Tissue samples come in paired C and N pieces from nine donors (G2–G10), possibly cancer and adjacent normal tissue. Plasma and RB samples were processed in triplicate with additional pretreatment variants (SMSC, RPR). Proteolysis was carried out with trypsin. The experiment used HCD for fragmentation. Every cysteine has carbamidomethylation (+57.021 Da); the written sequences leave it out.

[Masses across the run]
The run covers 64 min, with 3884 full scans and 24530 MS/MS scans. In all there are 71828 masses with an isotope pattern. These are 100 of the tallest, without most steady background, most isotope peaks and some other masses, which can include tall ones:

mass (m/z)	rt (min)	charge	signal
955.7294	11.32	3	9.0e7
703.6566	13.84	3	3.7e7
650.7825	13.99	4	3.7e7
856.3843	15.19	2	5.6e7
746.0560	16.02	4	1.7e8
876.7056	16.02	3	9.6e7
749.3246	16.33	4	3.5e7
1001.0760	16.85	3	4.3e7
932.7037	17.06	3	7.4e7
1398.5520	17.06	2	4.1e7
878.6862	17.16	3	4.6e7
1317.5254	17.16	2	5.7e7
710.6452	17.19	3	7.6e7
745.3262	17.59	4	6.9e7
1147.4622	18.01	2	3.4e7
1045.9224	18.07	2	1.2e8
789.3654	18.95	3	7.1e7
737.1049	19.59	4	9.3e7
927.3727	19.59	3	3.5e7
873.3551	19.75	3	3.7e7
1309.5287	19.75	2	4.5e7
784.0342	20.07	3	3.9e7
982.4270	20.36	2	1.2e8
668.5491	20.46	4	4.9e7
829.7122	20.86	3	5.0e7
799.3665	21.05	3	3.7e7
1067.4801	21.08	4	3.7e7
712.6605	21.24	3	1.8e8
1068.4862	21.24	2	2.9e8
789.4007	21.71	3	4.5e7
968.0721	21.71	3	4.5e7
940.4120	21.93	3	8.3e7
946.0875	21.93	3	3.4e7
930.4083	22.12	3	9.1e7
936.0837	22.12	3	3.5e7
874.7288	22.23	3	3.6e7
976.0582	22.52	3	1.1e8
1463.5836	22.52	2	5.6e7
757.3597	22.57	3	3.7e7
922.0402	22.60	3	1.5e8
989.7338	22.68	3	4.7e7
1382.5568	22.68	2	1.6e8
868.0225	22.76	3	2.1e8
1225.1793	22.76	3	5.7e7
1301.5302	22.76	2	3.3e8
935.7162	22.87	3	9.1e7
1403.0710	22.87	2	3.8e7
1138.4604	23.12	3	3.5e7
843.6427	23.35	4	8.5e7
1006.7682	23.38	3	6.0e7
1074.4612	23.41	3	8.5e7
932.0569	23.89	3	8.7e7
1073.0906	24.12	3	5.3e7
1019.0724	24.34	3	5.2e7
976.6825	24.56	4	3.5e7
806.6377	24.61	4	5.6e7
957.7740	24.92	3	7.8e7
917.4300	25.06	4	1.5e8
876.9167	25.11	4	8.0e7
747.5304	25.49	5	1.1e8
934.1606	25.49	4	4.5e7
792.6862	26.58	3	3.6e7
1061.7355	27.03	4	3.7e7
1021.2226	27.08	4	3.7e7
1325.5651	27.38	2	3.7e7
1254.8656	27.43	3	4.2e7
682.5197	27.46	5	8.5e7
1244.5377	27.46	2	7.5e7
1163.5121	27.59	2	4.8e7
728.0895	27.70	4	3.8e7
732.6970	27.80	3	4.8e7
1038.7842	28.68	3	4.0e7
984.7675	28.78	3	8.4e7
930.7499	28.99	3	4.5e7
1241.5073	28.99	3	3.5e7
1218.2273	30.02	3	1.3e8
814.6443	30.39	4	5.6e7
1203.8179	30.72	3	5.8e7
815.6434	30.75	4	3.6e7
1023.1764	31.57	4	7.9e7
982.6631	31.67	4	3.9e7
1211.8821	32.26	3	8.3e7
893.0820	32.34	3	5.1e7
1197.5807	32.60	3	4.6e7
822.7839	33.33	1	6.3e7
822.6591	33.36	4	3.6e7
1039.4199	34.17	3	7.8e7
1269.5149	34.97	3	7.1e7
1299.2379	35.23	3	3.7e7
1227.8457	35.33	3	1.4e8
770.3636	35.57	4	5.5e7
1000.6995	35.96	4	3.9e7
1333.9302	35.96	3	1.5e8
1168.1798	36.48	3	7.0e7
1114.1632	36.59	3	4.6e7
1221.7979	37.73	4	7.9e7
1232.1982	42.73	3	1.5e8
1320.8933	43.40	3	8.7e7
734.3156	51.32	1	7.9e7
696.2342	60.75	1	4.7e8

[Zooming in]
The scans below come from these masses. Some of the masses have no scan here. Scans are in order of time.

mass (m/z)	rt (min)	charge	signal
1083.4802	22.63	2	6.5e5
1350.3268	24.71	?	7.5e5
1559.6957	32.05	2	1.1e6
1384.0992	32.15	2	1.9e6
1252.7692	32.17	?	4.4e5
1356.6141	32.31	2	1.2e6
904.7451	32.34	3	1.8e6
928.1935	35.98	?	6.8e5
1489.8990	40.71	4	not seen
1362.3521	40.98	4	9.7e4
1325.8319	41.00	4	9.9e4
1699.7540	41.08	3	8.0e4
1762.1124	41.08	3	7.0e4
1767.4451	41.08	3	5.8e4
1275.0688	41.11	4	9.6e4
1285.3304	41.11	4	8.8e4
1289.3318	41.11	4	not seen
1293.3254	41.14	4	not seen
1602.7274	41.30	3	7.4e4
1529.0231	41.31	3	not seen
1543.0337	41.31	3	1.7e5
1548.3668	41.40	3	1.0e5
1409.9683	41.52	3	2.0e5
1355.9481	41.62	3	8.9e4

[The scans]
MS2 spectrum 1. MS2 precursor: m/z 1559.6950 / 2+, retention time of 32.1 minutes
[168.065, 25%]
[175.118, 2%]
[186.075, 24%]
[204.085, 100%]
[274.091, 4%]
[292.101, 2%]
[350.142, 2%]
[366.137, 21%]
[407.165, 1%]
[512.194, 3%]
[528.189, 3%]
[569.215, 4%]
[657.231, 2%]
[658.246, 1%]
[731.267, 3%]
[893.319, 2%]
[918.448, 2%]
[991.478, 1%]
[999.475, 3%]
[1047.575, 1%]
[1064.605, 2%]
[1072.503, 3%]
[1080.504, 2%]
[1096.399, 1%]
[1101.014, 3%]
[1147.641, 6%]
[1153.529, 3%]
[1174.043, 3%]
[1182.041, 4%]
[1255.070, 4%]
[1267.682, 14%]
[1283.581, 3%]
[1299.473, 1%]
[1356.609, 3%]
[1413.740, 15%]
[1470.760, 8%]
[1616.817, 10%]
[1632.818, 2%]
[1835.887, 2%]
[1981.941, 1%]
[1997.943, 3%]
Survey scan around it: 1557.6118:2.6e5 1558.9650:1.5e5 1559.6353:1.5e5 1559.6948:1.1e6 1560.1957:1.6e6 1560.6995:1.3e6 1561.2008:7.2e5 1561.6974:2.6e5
Peak identities: none
Shortlist: none found

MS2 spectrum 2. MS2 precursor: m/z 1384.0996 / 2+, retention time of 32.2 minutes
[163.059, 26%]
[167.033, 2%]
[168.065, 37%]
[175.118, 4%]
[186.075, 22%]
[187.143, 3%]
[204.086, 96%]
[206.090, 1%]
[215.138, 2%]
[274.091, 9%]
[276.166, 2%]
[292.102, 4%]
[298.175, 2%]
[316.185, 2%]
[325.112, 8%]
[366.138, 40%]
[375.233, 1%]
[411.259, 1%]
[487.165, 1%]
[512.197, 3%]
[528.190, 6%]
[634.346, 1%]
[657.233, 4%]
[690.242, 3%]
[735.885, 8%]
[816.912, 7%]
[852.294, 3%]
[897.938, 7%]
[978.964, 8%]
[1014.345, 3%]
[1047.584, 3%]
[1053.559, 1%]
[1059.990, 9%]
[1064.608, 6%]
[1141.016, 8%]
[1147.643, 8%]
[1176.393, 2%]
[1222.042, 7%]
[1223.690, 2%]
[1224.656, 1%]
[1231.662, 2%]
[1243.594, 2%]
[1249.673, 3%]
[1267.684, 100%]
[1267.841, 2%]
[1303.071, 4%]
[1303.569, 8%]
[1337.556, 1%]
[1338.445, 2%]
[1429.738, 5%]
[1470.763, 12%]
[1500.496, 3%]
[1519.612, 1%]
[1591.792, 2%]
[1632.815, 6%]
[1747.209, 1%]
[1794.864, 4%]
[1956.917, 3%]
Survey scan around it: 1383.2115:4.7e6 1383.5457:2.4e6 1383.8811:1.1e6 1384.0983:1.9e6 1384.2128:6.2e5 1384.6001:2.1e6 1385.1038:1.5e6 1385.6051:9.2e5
Peak identities: Y1 = 1267.684, HexNAc oxonium = 204.086, HexHexNAc oxonium = 366.138, HexNAc-2H2O oxonium = 168.065, HexNAc-H2O oxonium = 186.075, Y2 = 1470.763, Y5(2+) = 978.964, Y2(2+) = 735.885, Y4(2+) = 897.938, Y3(2+) = 816.912, Y3 = 1632.815, Hex2HexNAc oxonium = 528.190, Y0 = 1064.608, y1 = 175.118, Y4 = 1794.864, a2 = 187.143, Y5 = 1956.917, b2 = 215.138, y2 = 276.166, b3 = 316.185, b3-H2O = 298.175, y3 = 375.233, Y1(2+) = 634.346, b4-H2O = 411.259
Shortlist:
1. TLTLFNVTR with an N-glycan of about 1703 Da, composition not settled	0.90

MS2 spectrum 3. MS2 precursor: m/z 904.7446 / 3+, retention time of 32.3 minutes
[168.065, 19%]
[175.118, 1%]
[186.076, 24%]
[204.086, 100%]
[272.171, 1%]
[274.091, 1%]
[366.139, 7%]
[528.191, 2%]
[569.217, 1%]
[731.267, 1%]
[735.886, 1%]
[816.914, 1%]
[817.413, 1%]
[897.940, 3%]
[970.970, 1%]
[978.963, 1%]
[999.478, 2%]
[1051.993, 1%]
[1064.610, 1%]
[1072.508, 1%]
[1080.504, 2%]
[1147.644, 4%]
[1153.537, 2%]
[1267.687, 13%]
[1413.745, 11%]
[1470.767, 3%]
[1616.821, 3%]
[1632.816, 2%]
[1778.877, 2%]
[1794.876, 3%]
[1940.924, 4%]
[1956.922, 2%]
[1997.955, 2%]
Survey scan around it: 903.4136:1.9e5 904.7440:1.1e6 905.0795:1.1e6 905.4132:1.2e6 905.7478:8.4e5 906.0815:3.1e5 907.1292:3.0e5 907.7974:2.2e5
Peak identities: none
Shortlist: not identified

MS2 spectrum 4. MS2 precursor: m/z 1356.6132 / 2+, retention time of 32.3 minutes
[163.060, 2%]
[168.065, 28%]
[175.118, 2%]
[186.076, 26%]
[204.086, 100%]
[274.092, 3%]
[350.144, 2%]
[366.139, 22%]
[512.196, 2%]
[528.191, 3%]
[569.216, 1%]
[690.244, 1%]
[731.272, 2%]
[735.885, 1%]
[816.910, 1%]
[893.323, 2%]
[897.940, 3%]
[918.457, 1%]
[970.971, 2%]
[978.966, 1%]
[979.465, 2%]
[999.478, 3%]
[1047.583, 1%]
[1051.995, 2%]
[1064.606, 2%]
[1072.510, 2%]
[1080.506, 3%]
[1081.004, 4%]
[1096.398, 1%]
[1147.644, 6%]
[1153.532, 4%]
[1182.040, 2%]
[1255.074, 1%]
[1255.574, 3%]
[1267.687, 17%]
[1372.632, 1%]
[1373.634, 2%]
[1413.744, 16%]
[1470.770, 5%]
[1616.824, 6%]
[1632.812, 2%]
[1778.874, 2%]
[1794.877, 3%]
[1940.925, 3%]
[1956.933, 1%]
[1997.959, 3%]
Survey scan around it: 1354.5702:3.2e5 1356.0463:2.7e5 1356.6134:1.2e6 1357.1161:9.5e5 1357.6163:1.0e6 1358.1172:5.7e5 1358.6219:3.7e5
Peak identities: none
Shortlist: no reliable match

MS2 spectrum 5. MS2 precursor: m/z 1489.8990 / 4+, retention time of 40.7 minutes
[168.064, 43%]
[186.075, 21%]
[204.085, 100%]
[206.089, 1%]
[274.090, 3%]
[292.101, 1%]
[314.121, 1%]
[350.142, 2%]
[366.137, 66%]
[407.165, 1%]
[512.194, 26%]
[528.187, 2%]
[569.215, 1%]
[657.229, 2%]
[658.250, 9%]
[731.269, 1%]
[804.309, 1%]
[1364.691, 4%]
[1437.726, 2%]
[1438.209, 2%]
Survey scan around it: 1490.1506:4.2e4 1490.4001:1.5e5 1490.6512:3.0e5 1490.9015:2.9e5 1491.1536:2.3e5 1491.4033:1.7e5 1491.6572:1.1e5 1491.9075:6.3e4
Peak identities: none
Shortlist: none found

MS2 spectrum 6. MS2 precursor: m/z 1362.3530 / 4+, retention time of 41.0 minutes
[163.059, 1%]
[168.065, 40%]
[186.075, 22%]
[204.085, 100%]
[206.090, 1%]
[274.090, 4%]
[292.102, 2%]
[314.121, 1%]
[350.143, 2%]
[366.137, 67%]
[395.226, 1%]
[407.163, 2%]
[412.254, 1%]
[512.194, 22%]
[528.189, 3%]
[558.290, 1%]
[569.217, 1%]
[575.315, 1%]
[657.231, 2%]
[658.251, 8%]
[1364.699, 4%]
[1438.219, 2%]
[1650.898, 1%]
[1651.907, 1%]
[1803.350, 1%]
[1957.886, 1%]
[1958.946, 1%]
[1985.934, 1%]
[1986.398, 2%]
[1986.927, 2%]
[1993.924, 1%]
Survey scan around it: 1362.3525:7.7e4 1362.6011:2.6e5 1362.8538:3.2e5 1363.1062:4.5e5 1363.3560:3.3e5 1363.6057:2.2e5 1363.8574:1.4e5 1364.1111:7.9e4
Peak identities: none
Shortlist: not identified

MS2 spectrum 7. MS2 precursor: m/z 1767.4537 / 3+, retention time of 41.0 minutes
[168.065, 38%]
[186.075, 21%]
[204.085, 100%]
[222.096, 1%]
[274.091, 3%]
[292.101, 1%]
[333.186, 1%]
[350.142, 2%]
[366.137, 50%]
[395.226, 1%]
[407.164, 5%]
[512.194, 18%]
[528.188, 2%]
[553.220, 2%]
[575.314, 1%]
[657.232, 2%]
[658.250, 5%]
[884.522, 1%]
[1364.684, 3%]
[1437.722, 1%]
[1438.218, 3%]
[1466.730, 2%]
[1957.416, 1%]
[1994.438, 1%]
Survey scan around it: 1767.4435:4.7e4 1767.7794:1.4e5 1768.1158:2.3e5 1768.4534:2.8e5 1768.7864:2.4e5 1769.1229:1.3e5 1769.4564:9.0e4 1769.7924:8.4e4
Peak identities: none
Shortlist: no peptide assigned

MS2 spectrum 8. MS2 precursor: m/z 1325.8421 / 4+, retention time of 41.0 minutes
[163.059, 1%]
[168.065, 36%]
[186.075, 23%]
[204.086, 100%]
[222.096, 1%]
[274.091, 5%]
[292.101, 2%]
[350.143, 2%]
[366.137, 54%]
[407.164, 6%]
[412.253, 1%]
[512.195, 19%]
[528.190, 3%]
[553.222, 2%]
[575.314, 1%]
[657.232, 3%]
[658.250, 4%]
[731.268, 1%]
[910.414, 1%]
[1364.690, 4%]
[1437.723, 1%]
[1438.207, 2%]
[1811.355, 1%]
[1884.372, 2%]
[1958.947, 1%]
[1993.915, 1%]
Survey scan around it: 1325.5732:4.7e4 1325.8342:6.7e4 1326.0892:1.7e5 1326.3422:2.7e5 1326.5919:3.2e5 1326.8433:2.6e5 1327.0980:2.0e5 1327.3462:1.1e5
Peak identities: none
Shortlist: no peptide assigned

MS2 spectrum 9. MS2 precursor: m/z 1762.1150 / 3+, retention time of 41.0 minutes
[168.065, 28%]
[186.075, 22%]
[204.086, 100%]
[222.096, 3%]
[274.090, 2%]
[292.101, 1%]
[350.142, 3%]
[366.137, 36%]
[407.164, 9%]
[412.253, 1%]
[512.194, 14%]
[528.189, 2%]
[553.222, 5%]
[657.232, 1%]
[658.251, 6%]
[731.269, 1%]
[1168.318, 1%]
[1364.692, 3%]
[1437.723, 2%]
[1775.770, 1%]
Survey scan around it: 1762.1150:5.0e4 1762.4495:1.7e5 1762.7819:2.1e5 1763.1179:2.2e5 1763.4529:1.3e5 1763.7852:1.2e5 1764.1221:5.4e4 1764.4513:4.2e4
Peak identities: none
Shortlist: not identified

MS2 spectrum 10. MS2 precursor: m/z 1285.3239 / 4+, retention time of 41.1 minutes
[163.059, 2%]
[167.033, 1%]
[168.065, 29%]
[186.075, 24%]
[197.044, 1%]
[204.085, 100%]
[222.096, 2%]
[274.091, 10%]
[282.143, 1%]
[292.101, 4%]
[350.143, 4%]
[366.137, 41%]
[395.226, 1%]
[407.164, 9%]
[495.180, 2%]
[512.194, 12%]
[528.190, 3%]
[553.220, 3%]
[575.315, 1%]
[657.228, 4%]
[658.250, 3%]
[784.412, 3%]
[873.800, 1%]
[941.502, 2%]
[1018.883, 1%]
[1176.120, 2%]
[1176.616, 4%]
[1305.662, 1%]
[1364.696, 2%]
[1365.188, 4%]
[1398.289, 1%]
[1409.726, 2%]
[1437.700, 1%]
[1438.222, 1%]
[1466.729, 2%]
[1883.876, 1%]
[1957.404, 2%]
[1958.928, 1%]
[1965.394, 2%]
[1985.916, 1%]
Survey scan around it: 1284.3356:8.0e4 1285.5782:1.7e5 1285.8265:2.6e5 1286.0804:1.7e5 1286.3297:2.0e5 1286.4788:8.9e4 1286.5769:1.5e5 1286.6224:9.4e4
Peak identities: none
Shortlist: unassigned

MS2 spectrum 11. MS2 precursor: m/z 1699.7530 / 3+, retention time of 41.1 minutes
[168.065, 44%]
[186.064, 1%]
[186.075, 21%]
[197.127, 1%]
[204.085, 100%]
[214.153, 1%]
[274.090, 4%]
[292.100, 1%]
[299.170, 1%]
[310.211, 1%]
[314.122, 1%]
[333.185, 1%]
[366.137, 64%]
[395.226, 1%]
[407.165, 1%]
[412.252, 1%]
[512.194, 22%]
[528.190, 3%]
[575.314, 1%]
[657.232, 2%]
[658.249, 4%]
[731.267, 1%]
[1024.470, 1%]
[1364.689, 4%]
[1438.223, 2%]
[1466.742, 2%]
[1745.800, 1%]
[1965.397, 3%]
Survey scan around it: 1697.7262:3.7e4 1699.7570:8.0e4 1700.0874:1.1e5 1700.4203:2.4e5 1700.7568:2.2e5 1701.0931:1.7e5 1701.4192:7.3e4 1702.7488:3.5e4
Peak identities: none
Shortlist: no peptide assigned

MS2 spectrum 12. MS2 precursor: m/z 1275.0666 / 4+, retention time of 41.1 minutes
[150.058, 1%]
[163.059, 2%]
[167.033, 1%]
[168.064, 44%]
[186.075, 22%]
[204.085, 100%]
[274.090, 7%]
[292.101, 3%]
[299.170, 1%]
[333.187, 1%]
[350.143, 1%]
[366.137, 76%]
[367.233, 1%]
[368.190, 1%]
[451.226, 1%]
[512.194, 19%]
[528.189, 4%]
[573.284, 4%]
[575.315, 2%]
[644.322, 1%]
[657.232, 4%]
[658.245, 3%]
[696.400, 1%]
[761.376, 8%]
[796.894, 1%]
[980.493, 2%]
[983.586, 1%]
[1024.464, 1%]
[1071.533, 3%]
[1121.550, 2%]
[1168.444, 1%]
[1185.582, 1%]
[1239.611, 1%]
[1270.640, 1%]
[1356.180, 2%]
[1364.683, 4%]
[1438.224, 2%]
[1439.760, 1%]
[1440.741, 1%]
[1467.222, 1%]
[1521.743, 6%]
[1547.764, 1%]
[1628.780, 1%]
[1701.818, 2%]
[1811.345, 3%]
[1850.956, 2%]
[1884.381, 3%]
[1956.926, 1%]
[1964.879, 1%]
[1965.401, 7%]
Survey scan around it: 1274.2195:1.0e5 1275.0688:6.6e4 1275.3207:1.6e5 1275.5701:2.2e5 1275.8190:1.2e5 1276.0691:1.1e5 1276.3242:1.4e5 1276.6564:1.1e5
Peak identities: none
Shortlist: unassigned

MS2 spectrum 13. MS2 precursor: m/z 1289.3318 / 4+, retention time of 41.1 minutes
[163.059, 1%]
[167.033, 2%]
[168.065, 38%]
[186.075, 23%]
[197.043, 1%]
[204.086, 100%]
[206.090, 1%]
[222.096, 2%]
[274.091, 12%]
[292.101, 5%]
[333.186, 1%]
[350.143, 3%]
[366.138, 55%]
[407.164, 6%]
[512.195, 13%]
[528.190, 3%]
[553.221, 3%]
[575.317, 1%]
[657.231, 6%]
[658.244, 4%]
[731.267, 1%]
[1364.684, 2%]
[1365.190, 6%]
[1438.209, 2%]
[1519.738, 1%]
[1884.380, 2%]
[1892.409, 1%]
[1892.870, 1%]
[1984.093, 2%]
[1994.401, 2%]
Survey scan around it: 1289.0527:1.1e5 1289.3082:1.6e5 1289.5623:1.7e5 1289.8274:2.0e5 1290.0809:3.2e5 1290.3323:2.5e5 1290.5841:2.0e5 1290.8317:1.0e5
Peak identities: none
Shortlist: no reliable match

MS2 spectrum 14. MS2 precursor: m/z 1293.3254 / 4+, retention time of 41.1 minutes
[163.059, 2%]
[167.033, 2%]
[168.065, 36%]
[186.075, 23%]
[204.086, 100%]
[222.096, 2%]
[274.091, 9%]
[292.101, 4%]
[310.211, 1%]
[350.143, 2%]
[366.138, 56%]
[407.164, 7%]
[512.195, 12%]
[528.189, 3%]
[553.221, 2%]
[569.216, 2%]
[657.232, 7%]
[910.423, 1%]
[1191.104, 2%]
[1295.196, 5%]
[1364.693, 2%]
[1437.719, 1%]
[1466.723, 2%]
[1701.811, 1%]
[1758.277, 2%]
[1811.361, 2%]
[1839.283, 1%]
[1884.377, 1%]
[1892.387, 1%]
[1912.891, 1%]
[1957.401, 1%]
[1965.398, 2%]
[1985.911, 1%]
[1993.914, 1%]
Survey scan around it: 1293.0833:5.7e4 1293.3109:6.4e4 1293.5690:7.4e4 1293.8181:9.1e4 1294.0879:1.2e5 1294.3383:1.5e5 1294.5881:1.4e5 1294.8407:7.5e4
Peak identities: none
Shortlist: no peptide assigned

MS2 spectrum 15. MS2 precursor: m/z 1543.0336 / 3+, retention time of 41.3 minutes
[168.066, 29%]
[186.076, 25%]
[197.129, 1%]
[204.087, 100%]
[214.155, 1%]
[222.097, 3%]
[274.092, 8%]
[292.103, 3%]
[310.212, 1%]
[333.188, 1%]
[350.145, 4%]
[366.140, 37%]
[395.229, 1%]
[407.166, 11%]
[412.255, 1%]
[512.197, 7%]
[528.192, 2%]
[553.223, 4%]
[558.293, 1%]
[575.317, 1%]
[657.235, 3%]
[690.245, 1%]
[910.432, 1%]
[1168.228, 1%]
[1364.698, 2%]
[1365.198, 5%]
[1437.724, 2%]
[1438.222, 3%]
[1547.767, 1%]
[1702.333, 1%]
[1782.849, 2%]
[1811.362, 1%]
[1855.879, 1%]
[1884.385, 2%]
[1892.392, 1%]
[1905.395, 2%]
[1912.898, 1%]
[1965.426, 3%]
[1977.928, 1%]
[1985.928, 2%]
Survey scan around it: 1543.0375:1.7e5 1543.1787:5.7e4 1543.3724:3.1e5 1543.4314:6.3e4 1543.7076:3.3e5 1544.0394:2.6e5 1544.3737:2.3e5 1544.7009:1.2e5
Peak identities: none
Shortlist: unassigned

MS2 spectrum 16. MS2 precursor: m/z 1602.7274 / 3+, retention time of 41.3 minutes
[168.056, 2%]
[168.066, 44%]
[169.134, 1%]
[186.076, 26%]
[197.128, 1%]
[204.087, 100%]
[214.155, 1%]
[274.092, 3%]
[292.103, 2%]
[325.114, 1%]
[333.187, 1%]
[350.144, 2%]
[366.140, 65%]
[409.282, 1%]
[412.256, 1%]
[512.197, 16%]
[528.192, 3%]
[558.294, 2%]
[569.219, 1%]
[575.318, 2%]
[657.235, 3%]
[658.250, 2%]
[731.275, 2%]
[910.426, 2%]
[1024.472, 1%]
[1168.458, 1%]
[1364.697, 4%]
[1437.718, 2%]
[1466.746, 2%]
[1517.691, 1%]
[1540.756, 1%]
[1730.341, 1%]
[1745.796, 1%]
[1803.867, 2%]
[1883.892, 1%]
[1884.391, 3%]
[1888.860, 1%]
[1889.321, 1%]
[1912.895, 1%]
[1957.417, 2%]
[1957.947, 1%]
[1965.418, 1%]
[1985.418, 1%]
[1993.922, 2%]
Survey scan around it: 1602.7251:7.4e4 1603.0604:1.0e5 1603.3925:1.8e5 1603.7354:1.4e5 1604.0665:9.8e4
Peak identities: none
Shortlist: unassigned

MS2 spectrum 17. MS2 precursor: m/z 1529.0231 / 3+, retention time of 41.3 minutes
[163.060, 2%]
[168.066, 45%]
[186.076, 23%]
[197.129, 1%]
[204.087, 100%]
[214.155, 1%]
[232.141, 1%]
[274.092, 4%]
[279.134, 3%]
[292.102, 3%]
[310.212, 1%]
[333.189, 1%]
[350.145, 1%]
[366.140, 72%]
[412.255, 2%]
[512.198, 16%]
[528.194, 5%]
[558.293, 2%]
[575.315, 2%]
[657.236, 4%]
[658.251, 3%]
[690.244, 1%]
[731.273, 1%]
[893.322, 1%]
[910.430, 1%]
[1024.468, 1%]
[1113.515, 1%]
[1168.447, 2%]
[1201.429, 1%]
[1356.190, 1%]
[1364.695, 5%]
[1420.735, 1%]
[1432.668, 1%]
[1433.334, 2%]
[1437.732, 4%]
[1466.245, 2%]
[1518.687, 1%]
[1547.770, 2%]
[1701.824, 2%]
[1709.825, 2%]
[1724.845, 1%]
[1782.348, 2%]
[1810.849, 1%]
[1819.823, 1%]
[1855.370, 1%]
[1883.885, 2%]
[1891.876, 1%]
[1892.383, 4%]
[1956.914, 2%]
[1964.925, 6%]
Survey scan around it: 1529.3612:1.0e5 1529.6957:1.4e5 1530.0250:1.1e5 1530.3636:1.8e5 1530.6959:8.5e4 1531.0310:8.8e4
Peak identities: none
Shortlist: unknown

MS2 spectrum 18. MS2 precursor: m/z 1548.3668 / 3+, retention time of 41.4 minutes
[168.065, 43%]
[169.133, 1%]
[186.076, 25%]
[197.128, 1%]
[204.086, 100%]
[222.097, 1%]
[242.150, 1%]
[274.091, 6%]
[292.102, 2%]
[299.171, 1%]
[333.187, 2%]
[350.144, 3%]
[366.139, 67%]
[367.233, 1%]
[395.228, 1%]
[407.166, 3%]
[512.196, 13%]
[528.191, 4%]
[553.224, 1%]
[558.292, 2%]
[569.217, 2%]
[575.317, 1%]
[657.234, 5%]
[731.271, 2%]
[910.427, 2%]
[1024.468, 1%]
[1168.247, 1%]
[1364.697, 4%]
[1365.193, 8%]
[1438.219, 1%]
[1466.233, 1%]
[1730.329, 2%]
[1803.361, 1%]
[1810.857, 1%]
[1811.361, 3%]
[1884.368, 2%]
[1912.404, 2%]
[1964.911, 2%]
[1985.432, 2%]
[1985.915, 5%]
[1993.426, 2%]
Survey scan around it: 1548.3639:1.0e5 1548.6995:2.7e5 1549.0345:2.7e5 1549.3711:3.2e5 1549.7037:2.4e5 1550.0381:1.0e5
Peak identities: none
Shortlist: none found

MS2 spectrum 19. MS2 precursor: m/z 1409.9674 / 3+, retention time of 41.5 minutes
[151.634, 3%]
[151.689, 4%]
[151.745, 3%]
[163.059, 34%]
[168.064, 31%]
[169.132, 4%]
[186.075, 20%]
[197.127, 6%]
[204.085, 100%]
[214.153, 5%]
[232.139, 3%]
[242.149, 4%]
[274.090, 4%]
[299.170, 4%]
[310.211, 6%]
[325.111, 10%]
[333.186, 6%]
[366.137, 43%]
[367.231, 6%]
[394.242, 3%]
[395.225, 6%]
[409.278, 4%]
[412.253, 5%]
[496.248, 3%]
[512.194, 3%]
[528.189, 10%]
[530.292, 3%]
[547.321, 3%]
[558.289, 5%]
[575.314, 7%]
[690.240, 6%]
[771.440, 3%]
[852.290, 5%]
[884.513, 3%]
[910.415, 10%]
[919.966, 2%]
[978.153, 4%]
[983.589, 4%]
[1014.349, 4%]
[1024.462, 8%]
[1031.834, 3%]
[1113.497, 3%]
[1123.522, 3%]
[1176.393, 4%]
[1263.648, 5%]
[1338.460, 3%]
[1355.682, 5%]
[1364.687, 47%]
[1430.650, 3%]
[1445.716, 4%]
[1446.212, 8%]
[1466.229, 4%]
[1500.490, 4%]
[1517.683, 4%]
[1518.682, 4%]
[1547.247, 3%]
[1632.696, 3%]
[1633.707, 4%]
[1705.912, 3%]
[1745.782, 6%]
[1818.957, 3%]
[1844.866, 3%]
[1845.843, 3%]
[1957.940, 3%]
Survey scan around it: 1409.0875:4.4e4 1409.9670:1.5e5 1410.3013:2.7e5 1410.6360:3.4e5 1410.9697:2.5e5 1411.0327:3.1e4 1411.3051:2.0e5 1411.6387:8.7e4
Peak identities: HexNAc oxonium = 204.085, Y1(2+) = 1364.687, HexHexNAc oxonium = 366.137, HexNAc-2H2O oxonium = 168.064, HexNAc-H2O oxonium = 186.075, Hex2HexNAc oxonium = 528.189, b5 = 575.314, y3 = 333.186, int PV = 197.127, b4-NH3 = 395.225, int PVL = 310.211, a2 = 214.153, b5-NH3 = 558.289, b4 = 412.253, b2 = 242.149, b9 = 983.589, b3 = 299.170, int PVLV = 409.278, int PV-CO = 169.132, Y2(2+) = 1466.229, y2 = 232.139, a5 = 547.321, b4-H2O = 394.242, Y3(3+) = 1031.834, b7 = 771.440, b17 = 1818.957, y4 = 496.248, b8 = 884.513, Y3(2+) = 1547.247
Shortlist:
1. QIGLYPVLVIDSSGYVNPNYTGR carrying about 1703 Da of N-glycan of unsettled composition	0.90

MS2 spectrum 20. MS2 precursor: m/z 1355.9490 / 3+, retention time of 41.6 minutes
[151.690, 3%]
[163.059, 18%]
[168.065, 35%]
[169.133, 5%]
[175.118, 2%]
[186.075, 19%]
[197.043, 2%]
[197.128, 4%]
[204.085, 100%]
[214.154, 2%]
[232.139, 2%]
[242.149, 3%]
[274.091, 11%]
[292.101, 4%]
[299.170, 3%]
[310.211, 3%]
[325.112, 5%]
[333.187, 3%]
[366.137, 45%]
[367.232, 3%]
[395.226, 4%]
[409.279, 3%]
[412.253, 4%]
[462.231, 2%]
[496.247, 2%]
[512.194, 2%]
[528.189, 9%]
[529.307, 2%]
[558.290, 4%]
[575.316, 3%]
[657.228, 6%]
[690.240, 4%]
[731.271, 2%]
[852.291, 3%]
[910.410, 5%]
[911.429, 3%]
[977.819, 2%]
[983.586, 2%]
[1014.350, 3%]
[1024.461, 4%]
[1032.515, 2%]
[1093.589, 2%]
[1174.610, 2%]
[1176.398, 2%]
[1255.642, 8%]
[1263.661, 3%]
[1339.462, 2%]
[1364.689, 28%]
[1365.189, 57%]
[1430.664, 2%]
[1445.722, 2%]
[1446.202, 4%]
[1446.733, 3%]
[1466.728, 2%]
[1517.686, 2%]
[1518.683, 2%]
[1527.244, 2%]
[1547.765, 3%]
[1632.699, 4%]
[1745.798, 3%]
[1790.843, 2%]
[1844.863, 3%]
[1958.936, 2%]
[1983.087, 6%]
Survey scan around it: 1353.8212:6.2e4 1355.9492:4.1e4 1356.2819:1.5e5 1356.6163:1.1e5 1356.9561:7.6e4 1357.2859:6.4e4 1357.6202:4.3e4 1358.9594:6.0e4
Peak identities: HexNAc oxonium = 204.085, Y1(2+) M+1 = 1365.189, HexHexNAc oxonium = 366.137, HexNAc-2H2O oxonium = 168.065, Y1(2+) = 1364.689, HexNAc-H2O oxonium = 186.075, Hex2HexNAc oxonium = 528.189, int PV-CO = 169.133, b4 = 412.253, b4-NH3 = 395.226, int PV = 197.128, b5-NH3 = 558.290, int PVL = 310.211, int PVLV = 409.279, b3 = 299.170, y3 = 333.187, b5 = 575.316, b2 = 242.149, a2 = 214.154, y1 = 175.118, y2 = 232.139, b9 = 983.586, Y2(3+) = 977.819, y4 = 496.247
Shortlist:
1. QIGLYPVLVIDSSGYVNPNYTGR with an N-glycan of about 1541 Da, composition not settled	0.90

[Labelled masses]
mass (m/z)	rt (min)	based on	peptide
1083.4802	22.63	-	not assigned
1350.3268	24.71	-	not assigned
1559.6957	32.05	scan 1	not assigned
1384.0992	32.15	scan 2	TLTLFNVTR plus an N-glycan near 1703 Da; its composition is open
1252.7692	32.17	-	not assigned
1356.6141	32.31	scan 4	not assigned
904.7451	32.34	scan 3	not assigned
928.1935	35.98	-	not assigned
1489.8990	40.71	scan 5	not assigned
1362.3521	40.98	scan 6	not assigned
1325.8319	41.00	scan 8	not assigned
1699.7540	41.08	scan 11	not assigned
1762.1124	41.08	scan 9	not assigned
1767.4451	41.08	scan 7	not assigned
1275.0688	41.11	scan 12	not assigned
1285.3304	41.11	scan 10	not assigned
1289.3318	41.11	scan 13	not assigned
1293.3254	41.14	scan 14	not assigned
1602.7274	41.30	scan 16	not assigned
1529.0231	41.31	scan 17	not assigned
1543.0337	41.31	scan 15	not assigned
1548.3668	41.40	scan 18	not assigned
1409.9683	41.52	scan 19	QIGLYPVLVIDSSGYVNPNYTGR, glycosylated (about 1703 Da of glycan, composition uncertain)
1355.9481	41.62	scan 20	QIGLYPVLVIDSSGYVNPNYTGR plus an N-glycan near 1541 Da; its composition is open